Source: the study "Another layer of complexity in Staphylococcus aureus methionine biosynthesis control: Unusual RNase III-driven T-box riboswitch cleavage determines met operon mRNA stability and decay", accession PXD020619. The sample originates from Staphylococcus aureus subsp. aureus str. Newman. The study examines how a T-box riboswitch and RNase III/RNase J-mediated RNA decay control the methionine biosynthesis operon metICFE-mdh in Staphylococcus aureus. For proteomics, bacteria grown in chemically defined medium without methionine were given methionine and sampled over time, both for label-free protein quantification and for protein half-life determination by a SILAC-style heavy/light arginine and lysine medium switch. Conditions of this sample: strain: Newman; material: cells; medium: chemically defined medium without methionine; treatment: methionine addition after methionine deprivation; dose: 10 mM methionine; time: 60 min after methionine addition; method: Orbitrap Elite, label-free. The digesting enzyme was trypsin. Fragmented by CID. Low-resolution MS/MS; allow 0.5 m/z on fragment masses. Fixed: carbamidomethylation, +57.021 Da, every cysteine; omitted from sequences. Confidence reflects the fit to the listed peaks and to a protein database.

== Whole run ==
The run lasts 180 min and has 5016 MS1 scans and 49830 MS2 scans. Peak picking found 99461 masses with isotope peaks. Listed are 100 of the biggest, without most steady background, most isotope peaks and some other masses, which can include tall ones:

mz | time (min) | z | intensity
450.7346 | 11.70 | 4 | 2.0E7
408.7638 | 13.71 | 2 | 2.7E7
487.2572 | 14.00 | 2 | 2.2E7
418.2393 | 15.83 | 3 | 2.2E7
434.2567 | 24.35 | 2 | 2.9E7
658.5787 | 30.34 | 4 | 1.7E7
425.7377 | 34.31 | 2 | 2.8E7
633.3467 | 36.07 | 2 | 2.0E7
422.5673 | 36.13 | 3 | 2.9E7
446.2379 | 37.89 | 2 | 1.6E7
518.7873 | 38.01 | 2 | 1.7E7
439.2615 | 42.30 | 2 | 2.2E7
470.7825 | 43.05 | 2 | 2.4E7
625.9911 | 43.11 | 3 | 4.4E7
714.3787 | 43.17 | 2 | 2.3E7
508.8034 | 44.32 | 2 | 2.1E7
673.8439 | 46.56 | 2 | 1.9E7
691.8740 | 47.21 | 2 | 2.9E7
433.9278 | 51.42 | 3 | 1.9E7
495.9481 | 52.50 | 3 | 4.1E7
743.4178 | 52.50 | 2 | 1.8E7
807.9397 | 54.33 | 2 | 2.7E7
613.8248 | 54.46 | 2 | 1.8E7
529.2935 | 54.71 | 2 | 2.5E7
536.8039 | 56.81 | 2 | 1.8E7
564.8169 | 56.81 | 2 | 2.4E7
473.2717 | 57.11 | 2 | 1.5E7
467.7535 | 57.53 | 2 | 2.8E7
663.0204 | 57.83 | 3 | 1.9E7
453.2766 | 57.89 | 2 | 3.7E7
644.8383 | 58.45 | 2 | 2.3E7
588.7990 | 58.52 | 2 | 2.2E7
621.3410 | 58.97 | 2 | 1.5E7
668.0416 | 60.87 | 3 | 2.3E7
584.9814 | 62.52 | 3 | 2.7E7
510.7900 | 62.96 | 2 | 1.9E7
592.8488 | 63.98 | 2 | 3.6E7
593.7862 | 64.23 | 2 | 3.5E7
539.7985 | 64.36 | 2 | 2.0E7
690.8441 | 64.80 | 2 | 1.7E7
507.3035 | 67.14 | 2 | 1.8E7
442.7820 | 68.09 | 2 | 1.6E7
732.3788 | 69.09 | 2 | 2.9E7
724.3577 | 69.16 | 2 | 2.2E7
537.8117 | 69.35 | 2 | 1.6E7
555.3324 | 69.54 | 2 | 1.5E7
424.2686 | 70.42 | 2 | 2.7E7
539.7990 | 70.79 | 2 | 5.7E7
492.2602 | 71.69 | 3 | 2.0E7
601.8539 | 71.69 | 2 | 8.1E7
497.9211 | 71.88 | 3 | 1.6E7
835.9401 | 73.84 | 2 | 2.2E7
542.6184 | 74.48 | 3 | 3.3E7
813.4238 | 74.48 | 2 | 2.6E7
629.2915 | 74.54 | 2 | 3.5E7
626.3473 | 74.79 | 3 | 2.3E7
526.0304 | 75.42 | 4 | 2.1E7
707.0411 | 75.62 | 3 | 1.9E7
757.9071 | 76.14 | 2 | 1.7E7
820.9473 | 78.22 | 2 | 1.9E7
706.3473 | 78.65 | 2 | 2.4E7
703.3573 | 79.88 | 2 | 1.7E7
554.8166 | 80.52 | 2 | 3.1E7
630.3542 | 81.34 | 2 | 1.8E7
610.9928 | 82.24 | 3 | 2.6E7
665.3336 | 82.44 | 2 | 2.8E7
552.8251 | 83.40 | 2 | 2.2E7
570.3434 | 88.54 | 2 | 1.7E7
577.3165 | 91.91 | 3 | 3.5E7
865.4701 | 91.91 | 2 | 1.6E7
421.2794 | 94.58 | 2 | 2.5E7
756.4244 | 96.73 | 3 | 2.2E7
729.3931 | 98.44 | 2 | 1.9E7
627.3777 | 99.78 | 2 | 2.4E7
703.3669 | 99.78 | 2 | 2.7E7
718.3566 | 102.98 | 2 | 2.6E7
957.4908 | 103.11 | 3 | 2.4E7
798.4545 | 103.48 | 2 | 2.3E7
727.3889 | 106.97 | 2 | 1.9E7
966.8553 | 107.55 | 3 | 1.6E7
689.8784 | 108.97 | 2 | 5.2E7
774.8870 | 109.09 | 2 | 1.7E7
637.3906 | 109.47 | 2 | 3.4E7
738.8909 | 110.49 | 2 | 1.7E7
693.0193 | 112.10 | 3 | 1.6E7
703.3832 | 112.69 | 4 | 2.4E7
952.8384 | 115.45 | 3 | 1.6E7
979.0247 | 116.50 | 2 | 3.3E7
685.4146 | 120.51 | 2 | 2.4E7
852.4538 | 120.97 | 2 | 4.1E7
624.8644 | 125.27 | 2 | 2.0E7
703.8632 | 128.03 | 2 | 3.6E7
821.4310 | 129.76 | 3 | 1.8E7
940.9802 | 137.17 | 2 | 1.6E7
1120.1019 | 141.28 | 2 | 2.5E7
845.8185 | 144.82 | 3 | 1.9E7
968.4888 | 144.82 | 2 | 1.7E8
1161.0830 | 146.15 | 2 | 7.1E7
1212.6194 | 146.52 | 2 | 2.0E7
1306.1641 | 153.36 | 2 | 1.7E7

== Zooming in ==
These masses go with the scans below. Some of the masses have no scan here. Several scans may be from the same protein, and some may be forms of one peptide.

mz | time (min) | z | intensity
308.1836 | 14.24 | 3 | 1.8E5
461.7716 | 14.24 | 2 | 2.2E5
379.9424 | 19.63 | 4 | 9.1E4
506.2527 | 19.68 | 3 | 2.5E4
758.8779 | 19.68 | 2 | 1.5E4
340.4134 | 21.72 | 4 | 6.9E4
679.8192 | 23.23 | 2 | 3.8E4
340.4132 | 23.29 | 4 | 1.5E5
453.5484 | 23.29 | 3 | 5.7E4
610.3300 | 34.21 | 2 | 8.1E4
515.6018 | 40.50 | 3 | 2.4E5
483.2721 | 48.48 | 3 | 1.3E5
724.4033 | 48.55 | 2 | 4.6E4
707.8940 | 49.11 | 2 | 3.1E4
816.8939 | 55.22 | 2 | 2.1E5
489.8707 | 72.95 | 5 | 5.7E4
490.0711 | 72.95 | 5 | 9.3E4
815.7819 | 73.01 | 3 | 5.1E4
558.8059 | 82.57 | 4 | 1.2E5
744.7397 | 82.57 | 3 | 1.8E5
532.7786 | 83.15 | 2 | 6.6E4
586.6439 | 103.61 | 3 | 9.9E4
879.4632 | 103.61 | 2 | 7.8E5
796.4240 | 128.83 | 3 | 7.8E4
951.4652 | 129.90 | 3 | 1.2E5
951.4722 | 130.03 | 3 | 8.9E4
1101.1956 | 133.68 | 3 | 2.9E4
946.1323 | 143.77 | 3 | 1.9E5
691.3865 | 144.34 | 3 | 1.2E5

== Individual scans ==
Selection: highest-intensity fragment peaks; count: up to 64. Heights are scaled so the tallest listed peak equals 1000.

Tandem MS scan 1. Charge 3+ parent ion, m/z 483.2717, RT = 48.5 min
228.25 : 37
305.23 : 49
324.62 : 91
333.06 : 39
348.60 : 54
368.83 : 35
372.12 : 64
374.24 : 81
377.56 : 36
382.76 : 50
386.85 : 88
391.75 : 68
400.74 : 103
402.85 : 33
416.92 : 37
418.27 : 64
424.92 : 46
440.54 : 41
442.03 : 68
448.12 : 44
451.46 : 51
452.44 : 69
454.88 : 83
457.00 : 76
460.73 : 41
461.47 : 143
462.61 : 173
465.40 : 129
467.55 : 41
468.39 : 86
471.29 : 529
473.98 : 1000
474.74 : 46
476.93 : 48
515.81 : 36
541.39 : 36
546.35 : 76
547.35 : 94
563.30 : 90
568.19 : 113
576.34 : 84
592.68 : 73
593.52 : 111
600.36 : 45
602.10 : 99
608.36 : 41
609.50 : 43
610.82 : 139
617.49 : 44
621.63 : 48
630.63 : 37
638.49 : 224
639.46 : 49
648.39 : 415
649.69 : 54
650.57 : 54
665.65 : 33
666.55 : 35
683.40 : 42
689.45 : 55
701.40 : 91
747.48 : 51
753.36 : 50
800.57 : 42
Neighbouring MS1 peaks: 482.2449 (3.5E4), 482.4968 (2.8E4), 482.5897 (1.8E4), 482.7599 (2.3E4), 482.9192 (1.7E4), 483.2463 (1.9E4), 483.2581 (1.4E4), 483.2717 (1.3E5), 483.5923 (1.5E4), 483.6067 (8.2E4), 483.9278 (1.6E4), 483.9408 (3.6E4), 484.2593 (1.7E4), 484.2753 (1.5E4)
Ions assigned: y3 305.23 | y4 418.27 | y5 547.35 | y6 648.39 | y6++ 324.62 | y7 747.48 | y7++ 374.24 | y12++ 610.82 | b2 228.25 | b6 600.36 | b7 701.40 | b8 800.57 | b8++ 400.74 | b11-H2O++ 563.30 | a5 471.29
Peptide: VKVN(+0.98)GTTVTELGTK (probable)
Source protein: Pseudouridine synthase (rluB, A0A0H3K887)

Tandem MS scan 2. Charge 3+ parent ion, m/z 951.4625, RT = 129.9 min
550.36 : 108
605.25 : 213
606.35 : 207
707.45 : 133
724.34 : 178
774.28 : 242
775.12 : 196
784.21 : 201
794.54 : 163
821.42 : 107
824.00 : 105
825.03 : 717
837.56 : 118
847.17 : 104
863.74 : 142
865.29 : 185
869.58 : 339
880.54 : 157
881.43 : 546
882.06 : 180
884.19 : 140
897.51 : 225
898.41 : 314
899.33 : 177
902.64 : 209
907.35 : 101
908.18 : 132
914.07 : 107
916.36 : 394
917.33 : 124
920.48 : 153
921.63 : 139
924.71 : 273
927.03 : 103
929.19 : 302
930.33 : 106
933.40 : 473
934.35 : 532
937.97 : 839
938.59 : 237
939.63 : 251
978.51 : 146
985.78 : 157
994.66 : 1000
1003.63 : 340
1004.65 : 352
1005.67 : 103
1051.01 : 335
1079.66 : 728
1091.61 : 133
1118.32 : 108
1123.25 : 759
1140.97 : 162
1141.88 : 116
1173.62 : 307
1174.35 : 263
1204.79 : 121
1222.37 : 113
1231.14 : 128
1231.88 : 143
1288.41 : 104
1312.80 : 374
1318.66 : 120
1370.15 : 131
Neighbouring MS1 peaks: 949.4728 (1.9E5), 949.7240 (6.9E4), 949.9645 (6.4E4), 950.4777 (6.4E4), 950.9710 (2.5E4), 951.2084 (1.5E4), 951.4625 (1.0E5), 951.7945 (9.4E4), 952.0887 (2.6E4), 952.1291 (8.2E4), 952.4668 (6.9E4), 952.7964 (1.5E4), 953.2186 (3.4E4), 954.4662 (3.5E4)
Ions assigned: y11 1318.66 | y13++ 774.28 | y14++ 825.03 | y15++ 881.43 | y16++ 937.97 | y17++ 994.66 | y18++ 1051.01 | y19++ 1079.66 | y20++ 1123.25 | y21++ 1173.62 | y22++ 1231.14 | y22+++ 821.42 | y23++ 1312.80 | y24++ 1370.15 | y24+++ 914.07 | b8 865.29 | b9 978.51 | b10 1091.61 | b11 1204.79 | b17++ 934.35
Peptide: LDYDTSGLLLLTNDGEFTNLM(+15.99)THPR (secure)
Source protein: Pseudouridine synthase (rluB, A0A0H3K887)

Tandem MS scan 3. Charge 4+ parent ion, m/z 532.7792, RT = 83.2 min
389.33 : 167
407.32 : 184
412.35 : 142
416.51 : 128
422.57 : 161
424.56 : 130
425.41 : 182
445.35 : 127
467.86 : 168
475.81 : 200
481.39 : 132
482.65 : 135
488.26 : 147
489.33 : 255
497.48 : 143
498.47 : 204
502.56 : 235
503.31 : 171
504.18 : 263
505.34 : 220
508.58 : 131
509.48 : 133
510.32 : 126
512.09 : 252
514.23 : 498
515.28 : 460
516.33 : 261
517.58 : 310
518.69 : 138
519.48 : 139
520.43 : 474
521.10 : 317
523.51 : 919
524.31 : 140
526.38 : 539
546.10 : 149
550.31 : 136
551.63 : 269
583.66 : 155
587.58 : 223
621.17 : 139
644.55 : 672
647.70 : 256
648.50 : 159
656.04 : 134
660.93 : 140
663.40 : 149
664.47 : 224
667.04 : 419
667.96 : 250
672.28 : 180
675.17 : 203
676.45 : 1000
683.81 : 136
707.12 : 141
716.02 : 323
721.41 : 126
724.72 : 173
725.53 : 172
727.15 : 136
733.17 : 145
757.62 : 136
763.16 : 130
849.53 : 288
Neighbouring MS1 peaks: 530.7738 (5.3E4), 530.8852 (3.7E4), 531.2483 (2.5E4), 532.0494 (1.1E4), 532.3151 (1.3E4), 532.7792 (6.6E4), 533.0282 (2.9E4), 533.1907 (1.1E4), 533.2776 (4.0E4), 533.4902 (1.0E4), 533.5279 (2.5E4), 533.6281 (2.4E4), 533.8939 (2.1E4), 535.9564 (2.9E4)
Ions assigned: no assignments
Peptide: none found

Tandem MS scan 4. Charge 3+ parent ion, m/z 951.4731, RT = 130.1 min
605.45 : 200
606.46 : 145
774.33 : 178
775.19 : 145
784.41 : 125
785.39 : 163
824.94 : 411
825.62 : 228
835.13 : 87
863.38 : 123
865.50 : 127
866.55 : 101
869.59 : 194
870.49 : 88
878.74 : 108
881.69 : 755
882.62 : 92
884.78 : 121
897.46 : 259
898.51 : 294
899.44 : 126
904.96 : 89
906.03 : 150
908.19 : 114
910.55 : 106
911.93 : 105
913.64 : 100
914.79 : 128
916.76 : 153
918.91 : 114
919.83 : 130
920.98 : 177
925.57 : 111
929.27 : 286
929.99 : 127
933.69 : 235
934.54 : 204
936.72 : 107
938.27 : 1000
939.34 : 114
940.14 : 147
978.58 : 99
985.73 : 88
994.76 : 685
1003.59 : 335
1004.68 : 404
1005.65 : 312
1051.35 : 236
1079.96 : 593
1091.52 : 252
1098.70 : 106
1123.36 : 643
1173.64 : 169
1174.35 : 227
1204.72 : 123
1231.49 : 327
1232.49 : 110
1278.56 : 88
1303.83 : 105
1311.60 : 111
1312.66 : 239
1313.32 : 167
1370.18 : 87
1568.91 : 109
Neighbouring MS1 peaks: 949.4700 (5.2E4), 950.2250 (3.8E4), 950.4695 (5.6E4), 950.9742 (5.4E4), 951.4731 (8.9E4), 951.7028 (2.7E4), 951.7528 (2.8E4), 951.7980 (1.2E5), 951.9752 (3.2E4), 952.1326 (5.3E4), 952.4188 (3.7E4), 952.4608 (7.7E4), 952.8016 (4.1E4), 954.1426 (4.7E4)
Same precursor as scan 2 and at about the same time. Shared peaks include scan 2's y17++, y18++, y19++, y20++, y21++, y22++, y23++ and y24++.
Ions assigned: y13++ 774.33 | y14++ 824.94 | y15++ 881.69 | y16++ 938.27 | y17++ 994.76 | y18++ 1051.35 | y19++ 1079.96 | y20++ 1123.36 | y21++ 1173.64 | y22++ 1231.49 | y23++ 1312.66 | y24++ 1370.18 | b8 865.50 | b9 978.58 | b10 1091.52 | b11 1204.72 | b20++ 1098.70 | b17-H2O++ 925.57
Peptide: LDYDTSGLLLLTNDGEFTNLM(+15.99)THPR (favoured); else LDYDTSGLLLLTNDGEFTNLMTHP(+15.99)R (outside chance)
The peaks do not settle the modification site.
Source protein: Pseudouridine synthase (rluB, A0A0H3K887)

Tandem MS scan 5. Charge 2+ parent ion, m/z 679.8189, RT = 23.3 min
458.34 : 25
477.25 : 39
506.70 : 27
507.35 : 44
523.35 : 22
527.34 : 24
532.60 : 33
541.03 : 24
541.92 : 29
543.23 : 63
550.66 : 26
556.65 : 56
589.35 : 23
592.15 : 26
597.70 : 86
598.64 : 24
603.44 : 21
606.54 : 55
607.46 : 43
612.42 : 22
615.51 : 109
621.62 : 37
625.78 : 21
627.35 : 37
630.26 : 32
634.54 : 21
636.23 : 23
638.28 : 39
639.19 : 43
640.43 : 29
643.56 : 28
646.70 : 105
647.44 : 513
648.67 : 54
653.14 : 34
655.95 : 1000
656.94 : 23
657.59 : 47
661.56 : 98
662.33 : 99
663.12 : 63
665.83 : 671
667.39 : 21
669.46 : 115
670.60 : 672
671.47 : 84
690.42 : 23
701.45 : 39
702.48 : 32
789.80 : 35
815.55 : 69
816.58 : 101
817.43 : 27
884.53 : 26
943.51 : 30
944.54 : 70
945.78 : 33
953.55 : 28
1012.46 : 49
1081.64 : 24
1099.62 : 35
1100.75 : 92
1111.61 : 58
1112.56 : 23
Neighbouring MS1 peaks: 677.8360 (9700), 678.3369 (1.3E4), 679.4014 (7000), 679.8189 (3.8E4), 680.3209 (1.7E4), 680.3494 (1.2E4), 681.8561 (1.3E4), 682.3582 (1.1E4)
Ions assigned: y5 612.42 | y6 669.46 | y7 816.58 | y8 953.55 | b4 543.23 | b5 690.42 | b7 884.53 | b8 1012.46 | b9 1111.61 | y4-NH3 458.34 | a5 662.33 | precursor-H2O++ 670.60 | y7 isotope 817.43 | b9 isotope 1112.56
Peptide: M(+15.99)FE(-18.01)HFGHQVTK (probable)
Source protein: Pseudouridine synthase (rluB, A0A0H3K887)

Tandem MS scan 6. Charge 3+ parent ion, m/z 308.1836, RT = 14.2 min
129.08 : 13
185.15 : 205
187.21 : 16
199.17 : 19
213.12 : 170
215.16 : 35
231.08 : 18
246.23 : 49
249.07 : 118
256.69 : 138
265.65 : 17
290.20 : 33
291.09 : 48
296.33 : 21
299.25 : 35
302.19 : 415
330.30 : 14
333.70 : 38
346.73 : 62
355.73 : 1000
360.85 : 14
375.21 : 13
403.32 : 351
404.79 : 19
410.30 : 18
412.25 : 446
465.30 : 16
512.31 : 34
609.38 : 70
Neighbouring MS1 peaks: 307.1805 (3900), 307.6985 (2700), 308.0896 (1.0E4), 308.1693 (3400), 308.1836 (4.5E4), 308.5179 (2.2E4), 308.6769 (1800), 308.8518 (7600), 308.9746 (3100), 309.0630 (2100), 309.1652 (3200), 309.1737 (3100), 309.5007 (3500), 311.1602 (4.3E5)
Ions assigned: y2 246.23 | y4 512.31 | y4++ 256.69 | y5 609.38 | y6++ 355.73 | y7++ 412.25 | b2 213.12 | y6-H2O++ 346.73 | y7-H2O++ 403.32 | a2 185.15 | precursor-H2O+++ 302.19
Peptide: VLTPHEVK (secure)
Source protein: Pseudouridine synthase (rluB, A0A0H3K887)

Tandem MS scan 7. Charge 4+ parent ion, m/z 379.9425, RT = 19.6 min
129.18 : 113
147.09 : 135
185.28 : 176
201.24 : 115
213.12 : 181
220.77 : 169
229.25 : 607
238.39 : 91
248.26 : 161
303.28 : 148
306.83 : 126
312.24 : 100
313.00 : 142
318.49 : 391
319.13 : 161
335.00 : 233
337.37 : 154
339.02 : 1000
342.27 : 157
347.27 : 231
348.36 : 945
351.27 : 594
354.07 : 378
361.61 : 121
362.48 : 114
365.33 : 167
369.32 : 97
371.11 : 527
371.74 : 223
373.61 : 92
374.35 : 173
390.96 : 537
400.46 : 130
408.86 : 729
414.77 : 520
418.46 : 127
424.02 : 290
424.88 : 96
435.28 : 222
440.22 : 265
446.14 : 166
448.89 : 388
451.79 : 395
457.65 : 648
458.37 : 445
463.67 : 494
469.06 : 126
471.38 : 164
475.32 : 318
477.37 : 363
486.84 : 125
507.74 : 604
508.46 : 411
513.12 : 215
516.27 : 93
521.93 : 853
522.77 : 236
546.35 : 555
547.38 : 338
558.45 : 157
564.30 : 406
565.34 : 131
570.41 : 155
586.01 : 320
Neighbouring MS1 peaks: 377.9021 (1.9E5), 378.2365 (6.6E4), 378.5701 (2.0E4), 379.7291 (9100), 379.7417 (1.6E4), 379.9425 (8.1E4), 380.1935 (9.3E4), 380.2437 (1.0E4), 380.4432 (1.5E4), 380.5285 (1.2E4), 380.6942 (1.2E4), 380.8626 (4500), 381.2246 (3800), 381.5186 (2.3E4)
Ions assigned: y1 147.09 | y2 248.26 | y3 347.27 | y4 475.32 | y7++ 408.86 | y8++ 477.37 | b3 435.28 | b4 564.30 | b5++ 351.27 | b8++ 521.93 | b9++ 586.01 | a1 or y1-H2O 129.18 | b4 isotope 565.34
Peptide: RMFEHFGHQVTK (secure)
Source protein: Pseudouridine synthase (rluB, A0A0H3K887)

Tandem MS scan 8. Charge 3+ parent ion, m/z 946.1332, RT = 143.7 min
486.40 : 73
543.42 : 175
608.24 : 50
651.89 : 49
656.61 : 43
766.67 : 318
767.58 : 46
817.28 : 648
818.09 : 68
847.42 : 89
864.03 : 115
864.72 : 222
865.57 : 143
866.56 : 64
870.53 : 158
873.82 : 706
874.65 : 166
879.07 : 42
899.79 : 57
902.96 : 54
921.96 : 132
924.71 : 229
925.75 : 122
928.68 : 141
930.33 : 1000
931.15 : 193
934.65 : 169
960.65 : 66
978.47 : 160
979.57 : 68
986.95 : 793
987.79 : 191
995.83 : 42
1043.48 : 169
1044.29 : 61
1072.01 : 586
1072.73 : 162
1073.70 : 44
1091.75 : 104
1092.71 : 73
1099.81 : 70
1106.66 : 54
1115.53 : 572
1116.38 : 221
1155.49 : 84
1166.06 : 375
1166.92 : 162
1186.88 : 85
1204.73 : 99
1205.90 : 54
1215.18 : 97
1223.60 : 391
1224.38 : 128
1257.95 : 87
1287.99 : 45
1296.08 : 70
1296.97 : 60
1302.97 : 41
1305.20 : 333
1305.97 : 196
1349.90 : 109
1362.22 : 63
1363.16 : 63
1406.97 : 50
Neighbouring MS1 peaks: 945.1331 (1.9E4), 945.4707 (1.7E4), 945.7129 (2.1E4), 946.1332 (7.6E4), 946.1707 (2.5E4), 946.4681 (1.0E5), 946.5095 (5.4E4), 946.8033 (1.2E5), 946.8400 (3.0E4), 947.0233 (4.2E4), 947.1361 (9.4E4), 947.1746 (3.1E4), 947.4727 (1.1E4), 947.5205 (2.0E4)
Relative to scan 2, this peptide measures about 15.99 Da lighter. Recurring here: scan 2's b9, b10, b11 and b17++. Moved by the same mass, divided by the ion's charge: that scan's y13++ to 766.67, y14++ to 817.28, y15++ to 873.82, y16++ to 930.33, y17++ to 986.95.
Ions assigned: y11++ 651.89 | y13++ 766.67 | y14++ 817.28 | y15++ 873.82 | y16++ 930.33 | y17++ 986.95 | y18++ 1043.48 | y19++ 1072.01 | y20++ 1115.53 | y21++ 1166.06 | y22++ 1223.60 | y24++ 1362.22 | b5 608.24 | b9 978.47 | b10 1091.75 | b11 1204.73 | b17++ 934.65 | b8-H2O 847.42 | b9 isotope 979.57 | b10 isotope 1092.71 | b11 isotope 1205.90
Peptide: LDYDTSGLLLLTNDGEFTNLMTHPR (secure)
Source protein: Pseudouridine synthase (rluB, A0A0H3K887)

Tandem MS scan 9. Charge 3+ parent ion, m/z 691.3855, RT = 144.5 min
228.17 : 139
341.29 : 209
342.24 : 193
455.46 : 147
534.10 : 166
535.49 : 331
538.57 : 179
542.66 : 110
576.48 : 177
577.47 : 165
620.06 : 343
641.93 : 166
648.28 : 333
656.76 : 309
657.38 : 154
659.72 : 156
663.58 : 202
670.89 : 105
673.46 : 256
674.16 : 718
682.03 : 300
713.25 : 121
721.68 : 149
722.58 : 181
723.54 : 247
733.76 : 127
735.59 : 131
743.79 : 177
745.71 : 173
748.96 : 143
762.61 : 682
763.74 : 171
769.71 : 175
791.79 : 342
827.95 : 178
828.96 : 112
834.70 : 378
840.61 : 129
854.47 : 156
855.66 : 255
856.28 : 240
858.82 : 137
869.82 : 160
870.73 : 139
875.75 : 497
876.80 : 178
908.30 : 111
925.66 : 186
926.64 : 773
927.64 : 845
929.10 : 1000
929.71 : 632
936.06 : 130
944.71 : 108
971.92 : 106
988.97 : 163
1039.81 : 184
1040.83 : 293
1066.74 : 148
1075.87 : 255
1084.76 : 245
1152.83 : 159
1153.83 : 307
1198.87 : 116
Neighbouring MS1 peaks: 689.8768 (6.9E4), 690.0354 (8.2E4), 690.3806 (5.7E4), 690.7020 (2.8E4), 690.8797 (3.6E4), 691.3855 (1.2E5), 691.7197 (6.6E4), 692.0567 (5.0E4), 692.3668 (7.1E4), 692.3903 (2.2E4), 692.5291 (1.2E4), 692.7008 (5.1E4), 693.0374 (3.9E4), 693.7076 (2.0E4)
Ions assigned: y4 535.49 | y6 762.61 | y7 875.75 | y9 1075.87 | y9++ 538.57 | y10++ 620.06 | y13++ 791.79 | y14++ 855.66 | y15++ 929.10 | b6 735.59 | b9 1084.76 | b12++ 713.25 | b13++ 769.71 | b9-H2O++ 534.10 | y6 isotope 763.74 | y7 isotope 876.80
Peptide: SQFKDEVYSLLNIFLKK (secure)
Source protein: Biofilm operon icaADBC HTH-type negative transcriptional regulator IcaR (icaR, A6QKF4)

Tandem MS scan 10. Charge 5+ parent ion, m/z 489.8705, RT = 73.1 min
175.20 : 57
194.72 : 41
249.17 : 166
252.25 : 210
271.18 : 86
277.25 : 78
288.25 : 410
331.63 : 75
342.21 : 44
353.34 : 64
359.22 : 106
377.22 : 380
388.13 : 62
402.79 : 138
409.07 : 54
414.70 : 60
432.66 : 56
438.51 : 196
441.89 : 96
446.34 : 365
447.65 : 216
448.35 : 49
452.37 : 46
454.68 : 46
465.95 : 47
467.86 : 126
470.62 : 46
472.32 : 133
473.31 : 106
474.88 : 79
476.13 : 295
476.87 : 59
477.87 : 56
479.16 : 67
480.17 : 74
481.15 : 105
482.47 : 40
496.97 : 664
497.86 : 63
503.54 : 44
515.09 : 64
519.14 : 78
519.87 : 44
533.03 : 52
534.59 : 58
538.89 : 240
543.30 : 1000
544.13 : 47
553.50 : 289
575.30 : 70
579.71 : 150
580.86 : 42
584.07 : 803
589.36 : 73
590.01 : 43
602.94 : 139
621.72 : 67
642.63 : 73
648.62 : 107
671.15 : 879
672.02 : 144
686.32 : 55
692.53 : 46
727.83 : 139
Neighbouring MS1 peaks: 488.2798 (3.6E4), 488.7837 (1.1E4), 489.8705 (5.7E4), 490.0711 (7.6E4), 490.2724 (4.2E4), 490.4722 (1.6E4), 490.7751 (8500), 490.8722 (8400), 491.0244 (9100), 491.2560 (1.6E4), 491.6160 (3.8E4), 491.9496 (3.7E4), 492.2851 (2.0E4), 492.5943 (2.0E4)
Ions assigned: y1 175.20 | y3 388.13 | y8++ 446.34 | y9++ 496.97 | y10++ 553.50 | y11++ 602.94 | b2 277.25 | b11++ 671.15 | b12++ 727.83 | a2 249.17 | y4++ or b4++ 252.25 | y17+++ or b17+++ 648.62
Peptide: IYILFHKPTQVITSVSDDRGR (secure)
Source protein: Pseudouridine synthase (rluB, A0A0H3K887)

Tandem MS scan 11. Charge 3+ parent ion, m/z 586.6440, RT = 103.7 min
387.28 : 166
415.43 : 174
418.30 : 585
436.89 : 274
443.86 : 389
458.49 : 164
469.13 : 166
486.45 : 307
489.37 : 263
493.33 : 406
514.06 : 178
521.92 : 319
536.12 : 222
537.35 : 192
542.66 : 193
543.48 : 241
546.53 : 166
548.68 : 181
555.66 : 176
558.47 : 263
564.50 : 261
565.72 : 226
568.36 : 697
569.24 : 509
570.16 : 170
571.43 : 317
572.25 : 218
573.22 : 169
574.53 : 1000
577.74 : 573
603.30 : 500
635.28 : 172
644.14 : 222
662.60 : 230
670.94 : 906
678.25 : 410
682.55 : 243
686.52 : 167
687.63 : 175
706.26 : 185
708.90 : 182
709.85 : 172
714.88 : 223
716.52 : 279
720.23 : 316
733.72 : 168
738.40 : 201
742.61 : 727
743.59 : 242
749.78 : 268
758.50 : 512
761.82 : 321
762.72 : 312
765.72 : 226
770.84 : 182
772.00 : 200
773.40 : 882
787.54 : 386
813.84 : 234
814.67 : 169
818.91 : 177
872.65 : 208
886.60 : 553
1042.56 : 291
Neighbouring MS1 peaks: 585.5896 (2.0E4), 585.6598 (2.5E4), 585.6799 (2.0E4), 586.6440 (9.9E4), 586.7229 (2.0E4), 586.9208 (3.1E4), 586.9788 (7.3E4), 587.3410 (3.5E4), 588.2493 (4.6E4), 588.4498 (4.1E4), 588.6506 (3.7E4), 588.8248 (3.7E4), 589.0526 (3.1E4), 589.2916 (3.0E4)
Ions assigned: y4 418.30 | y5 489.37 | y6 603.30 | y7 716.52 | y8 773.40 | y8++ 387.28 | y9 872.65 | y9++ 436.89 | y10++ 486.45 | y11++ 543.48 | y15++ 758.50 | b7 787.54 | b8 886.60 | b8++ 443.86 | b9++ 493.33 | b10 1042.56 | b10++ 521.92 | b13++ 670.94
Peptide: IEYGPLNVVGLNAGEGR (secure)
Source protein: Pseudouridine synthase (rluB, A0A0H3K887)

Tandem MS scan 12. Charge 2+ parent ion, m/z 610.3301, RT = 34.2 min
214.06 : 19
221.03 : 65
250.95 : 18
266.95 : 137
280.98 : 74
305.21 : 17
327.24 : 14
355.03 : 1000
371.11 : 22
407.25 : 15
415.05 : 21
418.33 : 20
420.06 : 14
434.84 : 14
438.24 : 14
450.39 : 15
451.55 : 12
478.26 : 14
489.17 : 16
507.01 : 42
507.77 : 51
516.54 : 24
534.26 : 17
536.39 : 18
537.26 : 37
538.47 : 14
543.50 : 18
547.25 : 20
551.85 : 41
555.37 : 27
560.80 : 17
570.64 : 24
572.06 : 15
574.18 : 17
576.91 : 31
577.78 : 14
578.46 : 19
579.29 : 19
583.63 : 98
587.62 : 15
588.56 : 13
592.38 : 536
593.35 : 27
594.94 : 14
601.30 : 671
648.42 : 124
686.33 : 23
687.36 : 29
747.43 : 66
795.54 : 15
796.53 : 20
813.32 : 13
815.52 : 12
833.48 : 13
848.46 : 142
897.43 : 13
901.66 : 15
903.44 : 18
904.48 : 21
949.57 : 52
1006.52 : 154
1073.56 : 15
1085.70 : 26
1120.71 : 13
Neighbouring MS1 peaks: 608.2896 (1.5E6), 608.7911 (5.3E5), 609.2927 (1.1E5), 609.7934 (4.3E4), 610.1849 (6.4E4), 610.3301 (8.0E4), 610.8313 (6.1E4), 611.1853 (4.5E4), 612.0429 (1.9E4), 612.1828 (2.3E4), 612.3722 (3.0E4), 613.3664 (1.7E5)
Ions assigned: y6 648.42 | y7 747.43 | y8 848.46 | y9 949.57 | y10 1006.52 | y11-H2O++ 551.85 | b4-NH3 355.03 | b6-NH3 555.37 | precursor-H2O++ 601.30
Peptide: VNGTTVTELGTK (secure)
Source protein: Pseudouridine synthase (rluB, A0A0H3K887)

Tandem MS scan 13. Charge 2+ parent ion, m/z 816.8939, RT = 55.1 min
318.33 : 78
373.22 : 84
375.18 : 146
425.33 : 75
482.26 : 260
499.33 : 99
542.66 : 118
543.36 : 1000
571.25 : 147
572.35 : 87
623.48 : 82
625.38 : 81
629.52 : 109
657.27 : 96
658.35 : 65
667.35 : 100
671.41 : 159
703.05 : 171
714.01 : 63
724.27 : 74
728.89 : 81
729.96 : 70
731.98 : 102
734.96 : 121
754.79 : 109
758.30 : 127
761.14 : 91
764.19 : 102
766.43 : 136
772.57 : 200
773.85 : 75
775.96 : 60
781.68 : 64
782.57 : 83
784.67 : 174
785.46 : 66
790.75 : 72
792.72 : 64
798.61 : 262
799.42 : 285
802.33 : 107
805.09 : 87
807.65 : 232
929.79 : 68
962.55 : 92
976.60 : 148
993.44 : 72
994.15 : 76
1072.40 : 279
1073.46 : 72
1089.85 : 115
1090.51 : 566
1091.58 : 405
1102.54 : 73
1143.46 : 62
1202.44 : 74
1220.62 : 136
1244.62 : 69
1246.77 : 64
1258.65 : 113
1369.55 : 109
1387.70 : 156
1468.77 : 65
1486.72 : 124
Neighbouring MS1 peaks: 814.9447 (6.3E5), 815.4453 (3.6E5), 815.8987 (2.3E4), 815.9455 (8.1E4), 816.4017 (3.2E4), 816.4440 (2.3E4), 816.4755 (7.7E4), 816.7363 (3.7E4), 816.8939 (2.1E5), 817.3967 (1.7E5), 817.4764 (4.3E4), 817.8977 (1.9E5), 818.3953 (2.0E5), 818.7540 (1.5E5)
Ions assigned: y3 375.18 | y5 543.36 | y6 671.41 | y7 772.57 | y9 976.60 | y10 1091.58 | y11 1220.62 | y12++ 667.35 | y13++ 731.98 | b6 657.27 | b9 962.55 | b10 1090.51 | b12 1258.65 | b13 1387.70 | b14 1486.72 | b14-H2O 1468.77
Peptide: GIELEDGM(+15.99)TQPAEVK (secure)
Source protein: Pseudouridine synthase (rluB, A0A0H3K887)

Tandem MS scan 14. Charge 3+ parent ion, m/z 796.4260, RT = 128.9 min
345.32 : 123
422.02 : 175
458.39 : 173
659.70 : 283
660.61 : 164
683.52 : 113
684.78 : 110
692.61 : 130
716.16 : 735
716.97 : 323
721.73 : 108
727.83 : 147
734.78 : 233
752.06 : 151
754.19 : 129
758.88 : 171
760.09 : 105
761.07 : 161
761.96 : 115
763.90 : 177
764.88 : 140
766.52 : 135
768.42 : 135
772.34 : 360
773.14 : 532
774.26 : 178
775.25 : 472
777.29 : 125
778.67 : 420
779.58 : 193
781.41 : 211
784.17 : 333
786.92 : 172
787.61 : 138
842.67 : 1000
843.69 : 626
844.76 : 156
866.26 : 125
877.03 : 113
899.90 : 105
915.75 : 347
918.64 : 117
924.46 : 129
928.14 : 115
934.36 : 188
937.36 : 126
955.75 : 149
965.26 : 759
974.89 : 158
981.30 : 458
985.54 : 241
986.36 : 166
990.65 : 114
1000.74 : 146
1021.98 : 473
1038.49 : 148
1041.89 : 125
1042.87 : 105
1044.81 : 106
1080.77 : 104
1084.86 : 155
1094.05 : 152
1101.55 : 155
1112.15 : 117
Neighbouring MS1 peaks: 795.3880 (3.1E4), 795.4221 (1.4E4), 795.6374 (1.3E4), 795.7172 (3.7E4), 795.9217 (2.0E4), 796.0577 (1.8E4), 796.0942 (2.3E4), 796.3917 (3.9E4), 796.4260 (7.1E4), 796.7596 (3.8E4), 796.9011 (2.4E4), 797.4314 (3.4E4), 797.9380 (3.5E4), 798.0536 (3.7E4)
Ions assigned: no assignments
Peptide: unassigned

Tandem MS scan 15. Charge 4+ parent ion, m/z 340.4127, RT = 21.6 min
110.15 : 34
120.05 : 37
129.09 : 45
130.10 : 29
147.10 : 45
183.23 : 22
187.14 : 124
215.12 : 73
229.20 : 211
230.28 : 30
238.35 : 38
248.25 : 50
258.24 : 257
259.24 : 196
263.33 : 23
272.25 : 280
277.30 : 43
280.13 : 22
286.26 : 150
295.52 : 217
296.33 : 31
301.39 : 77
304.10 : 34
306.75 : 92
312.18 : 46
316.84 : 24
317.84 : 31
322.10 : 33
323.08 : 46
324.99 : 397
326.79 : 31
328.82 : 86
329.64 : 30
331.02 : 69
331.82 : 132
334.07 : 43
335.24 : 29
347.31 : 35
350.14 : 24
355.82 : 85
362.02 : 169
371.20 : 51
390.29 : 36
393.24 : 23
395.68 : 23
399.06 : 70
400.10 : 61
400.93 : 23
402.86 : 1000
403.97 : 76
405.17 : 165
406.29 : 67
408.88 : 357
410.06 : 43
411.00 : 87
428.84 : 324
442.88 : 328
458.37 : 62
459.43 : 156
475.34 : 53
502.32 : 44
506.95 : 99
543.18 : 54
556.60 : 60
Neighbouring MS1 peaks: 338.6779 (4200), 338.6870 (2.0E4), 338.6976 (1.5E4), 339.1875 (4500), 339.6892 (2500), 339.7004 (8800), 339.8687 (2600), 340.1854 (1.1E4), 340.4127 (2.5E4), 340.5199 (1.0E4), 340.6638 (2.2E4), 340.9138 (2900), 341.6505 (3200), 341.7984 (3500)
Compared with scan 7, the neutral mass is about 158.12 Da lighter. Shared peaks include scan 7's y1, y2, y3, y4 and y7++. Shifted by that mass, divided by the ion's charge: that scan's b5++ to 272.25 (b4++ here), b8++ to 442.88 (b7++ here), b9++ to 506.95 (b8++ here).
Ions assigned: y1 147.10 | y2 248.25 | y3 347.31 | y4 475.34 | y5++ 306.75 | y7++ 408.88 | y9+++ 355.82 | b4 543.18 | b4++ 272.25 | b7++ 442.88 | b8++ 506.95 | imm H 110.15
Peptide: M(+15.99)FE(-18.01)HFGHQVTK (favoured)
Source protein: Pseudouridine synthase (rluB, A0A0H3K887), if the peptide is right

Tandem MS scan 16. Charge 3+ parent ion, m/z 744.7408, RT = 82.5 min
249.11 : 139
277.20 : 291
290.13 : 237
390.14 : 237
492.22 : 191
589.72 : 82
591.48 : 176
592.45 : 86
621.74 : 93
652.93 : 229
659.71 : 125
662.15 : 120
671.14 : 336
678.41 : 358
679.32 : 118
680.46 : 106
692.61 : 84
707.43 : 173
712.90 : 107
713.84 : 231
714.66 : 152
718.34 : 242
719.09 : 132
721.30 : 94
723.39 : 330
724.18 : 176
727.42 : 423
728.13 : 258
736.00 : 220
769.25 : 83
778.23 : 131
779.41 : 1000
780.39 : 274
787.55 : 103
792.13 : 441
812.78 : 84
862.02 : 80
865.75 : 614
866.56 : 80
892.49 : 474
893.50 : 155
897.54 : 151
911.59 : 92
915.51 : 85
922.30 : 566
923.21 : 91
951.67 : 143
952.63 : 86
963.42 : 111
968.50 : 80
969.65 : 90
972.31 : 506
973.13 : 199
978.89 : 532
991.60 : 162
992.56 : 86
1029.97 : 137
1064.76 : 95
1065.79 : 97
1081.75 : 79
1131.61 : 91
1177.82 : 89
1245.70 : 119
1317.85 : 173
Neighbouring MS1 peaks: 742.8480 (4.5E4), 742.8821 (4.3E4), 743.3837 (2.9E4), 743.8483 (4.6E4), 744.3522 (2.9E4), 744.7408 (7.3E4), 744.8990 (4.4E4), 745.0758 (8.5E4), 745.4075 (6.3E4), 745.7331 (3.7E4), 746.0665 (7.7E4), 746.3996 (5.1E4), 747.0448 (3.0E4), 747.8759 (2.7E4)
Relative to scan 10, the neutral mass is about 213.12 Da lighter. Recurring here: scan 10's b2, b11++ and b12++.
Ions assigned: y2 290.13 | y4 492.22 | y6 678.41 | y7 779.41 | y8 892.49 | y9 991.60 | y12 1317.85 | y12++ 659.71 | y13++ 723.39 | y14++ 792.13 | y15++ 865.75 | y16++ 922.30 | y17++ 978.89 | y17+++ 652.93 | y18+++ 707.43 | b2 277.20 | b6 787.55 | b7 915.51 | b10++ 621.74 | b11++ 671.14 | b12++ 727.42 | b13++ 778.23 | b17++ 972.31 | b7-H2O 897.54 | b11-H2O++ 662.15 | b15-H2O++ 862.02 | a2 249.11 | b3 or y7++ 390.14 | y6 isotope 679.32 | y7 isotope 780.39 | y8 isotope 893.50 | y9 isotope 992.56
Peptide: IYILFHKPTQVITSVSDDR (secure)
Source protein: Pseudouridine synthase (rluB, A0A0H3K887)

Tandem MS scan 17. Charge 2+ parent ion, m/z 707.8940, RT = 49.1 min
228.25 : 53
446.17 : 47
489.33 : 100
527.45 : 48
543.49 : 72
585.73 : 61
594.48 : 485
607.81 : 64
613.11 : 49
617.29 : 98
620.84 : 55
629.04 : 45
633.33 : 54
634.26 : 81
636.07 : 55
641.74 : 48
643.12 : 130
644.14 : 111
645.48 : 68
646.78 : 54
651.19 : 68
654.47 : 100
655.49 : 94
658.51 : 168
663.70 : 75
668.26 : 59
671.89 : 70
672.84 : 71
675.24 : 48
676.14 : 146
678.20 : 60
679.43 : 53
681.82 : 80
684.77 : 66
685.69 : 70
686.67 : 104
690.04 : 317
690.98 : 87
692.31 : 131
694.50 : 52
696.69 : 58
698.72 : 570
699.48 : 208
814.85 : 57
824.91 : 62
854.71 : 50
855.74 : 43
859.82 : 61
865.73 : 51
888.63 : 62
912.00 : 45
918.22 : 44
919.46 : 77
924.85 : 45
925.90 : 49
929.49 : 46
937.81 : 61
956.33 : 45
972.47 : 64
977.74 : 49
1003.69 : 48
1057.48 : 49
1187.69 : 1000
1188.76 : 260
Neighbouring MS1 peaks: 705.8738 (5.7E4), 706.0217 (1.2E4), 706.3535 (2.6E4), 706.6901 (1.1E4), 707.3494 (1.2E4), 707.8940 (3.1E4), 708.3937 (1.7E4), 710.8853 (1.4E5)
Ions assigned: y4 446.17 | y8 888.63 | y11 1187.69 | y11++ 594.48 | y12++ 658.51 | b2 228.25 | precursor-H2O++ 698.72 | y11 isotope 1188.76
Peptide: VKPSDTIEVEGIK (uncertain)
Source protein: Pseudouridine synthase (rluB, A0A0H3K887), if the peptide is right

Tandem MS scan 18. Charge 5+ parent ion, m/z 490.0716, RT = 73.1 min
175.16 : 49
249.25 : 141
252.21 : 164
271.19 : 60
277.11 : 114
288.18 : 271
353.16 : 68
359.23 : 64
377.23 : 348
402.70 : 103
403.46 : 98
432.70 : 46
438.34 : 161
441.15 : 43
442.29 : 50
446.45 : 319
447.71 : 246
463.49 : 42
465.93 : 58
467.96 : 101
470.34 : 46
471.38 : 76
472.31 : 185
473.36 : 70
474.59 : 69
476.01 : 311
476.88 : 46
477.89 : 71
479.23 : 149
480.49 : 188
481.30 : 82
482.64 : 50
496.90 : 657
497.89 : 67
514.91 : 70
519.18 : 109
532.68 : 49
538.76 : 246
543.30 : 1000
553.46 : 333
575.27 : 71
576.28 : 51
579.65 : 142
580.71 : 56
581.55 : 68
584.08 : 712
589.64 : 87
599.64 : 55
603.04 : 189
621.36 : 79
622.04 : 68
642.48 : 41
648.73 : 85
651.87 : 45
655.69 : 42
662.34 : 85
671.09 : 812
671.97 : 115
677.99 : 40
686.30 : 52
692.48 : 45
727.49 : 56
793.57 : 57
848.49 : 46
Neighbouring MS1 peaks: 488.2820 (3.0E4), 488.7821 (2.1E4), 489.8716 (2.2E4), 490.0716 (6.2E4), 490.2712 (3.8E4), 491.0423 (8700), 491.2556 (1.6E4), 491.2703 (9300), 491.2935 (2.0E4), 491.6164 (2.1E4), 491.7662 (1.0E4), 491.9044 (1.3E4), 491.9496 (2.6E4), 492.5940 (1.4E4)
Ions assigned: y1 175.16 | y8++ 446.45 | y9++ 496.90 | y10++ 553.46 | y11++ 603.04 | b2 277.11 | b10++ 621.36 | b11++ 671.09 | b11+++ 447.71 | b12++ 727.49 | b13+++ 519.18 | a2 249.25 | y4++ or b4++ 252.21 | y7++ or y11+++ 402.70 | y17+++ or b17+++ 648.73 | b11-NH3++ or b11-H2O++ 662.34
Peptide: IYILFHKPTQVITSVSDDRGR at M+1 (secure)
Source protein: Pseudouridine synthase (rluB, A0A0H3K887)

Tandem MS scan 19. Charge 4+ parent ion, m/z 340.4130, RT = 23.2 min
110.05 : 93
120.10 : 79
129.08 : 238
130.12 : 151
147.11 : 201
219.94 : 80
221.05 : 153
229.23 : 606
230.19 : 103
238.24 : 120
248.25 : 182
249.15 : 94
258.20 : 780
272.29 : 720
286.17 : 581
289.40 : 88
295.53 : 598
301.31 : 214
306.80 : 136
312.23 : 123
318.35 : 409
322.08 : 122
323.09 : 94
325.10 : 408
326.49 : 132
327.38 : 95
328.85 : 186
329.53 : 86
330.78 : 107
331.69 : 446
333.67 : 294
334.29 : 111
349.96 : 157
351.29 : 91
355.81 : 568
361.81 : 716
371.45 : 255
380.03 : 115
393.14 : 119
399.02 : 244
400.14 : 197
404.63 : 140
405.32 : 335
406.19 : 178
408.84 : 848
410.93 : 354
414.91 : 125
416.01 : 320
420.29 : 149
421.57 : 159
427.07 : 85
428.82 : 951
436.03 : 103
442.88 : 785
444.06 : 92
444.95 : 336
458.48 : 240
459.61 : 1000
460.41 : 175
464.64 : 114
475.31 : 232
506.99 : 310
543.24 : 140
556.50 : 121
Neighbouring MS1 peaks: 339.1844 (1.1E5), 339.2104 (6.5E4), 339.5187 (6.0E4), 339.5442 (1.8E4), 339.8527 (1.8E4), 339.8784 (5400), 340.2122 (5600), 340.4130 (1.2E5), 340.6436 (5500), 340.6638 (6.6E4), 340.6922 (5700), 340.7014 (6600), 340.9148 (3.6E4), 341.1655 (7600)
Against scan 7, this peptide measures about 158.12 Da lighter. Shared peaks include scan 7's y1, y2, y4 and y7++. Moved by the same mass, divided by the ion's charge: that scan's b5++ to 272.29 (b4++ here), b8++ to 442.88 (b7++ here), b9++ to 506.99 (b8++ here).
Ions assigned: y1 147.11 | y2 248.25 | y4 475.31 | y5++ 306.80 | y7++ 408.84 | y9+++ 355.81 | b4 543.24 | b4++ 272.29 | b7++ 442.88 | b8++ 506.99 | b9++ 556.50 | imm H 110.05
Peptide: M(+15.99)FE(-18.01)HFGHQVTK (favoured); else MFE(-18.01)H(+15.99)FGHQVTK (outside chance)
The peaks do not settle the modification site.
Source protein: Pseudouridine synthase (rluB, A0A0H3K887)

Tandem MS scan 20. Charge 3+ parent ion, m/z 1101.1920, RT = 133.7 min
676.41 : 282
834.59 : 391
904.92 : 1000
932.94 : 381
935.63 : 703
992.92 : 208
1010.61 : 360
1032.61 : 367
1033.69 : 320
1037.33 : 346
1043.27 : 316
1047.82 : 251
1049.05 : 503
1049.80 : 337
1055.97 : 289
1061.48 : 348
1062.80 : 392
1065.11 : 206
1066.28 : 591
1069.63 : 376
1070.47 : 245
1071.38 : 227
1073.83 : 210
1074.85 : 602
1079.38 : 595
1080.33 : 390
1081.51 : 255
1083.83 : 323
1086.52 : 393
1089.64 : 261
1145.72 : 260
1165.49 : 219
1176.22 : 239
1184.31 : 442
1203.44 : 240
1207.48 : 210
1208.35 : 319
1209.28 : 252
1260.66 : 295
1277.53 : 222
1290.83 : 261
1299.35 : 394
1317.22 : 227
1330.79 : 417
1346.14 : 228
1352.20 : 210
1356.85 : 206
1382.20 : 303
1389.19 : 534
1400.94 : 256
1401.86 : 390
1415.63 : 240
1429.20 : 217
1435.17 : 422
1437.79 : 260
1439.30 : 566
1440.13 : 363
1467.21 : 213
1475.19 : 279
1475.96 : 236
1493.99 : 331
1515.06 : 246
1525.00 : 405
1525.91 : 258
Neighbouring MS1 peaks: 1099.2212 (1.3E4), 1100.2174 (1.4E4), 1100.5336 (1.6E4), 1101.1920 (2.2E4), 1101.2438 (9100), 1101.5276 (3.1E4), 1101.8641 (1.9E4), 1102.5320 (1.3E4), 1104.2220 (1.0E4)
Ions assigned: y6 676.41 | y10 1145.72 | y12 1330.79 | y13 1493.99 | y17++ 932.94 | y21++ 1184.31 | b8 935.63 | b11 1290.83 | b12 1437.79 | b13 1525.00 | b19++ 1079.38 | y9 or b9 1032.61 | b13 isotope 1525.91
Peptide: M(+15.99)YVQLSNT(-18.01)PEEFSGNIYGQIQDLNQSLSK (outside chance); else M(+15.99)YVQLS(-18.01)NTPEEFSGNIYGQIQDLNQSLSK (outside chance)
The peaks do not settle the modification site.
Source protein: Biofilm operon icaADBC HTH-type negative transcriptional regulator IcaR (icaR, A6QKF4), if the peptide is right

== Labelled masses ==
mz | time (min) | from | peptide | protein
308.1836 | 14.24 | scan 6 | VLTPHEVK | rluB
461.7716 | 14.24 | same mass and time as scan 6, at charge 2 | VLTPHEVK | rluB
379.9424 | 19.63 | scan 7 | RMFEHFGHQVTK | rluB
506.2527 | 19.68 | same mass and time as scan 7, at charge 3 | RMFEHFGHQVTK | rluB
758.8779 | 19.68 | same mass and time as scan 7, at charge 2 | RMFEHFGHQVTK | rluB
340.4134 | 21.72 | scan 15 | M(+15.99)FE(-18.01)HFGHQVTK (uncertain) | rluB, if the peptide is right
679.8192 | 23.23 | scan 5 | M(+15.99)FE(-18.01)HFGHQVTK | rluB
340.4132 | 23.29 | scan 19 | M(+15.99)FE(-18.01)HFGHQVTK (site uncertain) | rluB
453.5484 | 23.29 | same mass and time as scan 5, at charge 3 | M(+15.99)FE(-18.01)HFGHQVTK | rluB
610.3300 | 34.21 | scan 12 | VNGTTVTELGTK | rluB
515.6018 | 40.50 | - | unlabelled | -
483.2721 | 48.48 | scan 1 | VKVN(+0.98)GTTVTELGTK | rluB
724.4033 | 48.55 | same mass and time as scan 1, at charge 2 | VKVN(+0.98)GTTVTELGTK | rluB
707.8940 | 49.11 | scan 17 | VKPSDTIEVEGIK (only a guess) | rluB, if the peptide is right
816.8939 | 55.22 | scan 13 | GIELEDGM(+15.99)TQPAEVK | rluB
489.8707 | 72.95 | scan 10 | IYILFHKPTQVITSVSDDRGR | rluB
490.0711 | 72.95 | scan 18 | IYILFHKPTQVITSVSDDRGR at M+1 | rluB
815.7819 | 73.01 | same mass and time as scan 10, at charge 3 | IYILFHKPTQVITSVSDDRGR | rluB
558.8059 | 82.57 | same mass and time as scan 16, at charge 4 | IYILFHKPTQVITSVSDDR | rluB
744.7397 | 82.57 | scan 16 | IYILFHKPTQVITSVSDDR | rluB
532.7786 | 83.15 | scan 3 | unlabelled | -
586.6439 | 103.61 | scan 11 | IEYGPLNVVGLNAGEGR | rluB
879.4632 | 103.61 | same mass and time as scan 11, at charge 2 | IEYGPLNVVGLNAGEGR | rluB
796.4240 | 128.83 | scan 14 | unlabelled | -
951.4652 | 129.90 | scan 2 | LDYDTSGLLLLTNDGEFTNLM(+15.99)THPR | rluB
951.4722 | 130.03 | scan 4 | LDYDTSGLLLLTNDGEFTNLM(+15.99)THPR (site uncertain) | rluB
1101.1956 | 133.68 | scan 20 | M(+15.99)YVQLSNT(-18.01)PEEFSGNIYGQIQDLNQSLSK (only a guess) | icaR, if the peptide is right
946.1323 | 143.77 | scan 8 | LDYDTSGLLLLTNDGEFTNLMTHPR | rluB
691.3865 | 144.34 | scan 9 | SQFKDEVYSLLNIFLKK | icaR

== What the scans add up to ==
- Scans 1, 2, 4, 5, 6, 7, 8, 10, 11, 12, 13, 16, 18 and 19: 10 peptides of Pseudouridine synthase (rluB, A0A0H3K887). These scans cover residues 32-45, 65-85, 105-129, 155-169, 196-207 and 211-235 of its 245 residues. Scans 15 and 17 may belong here too.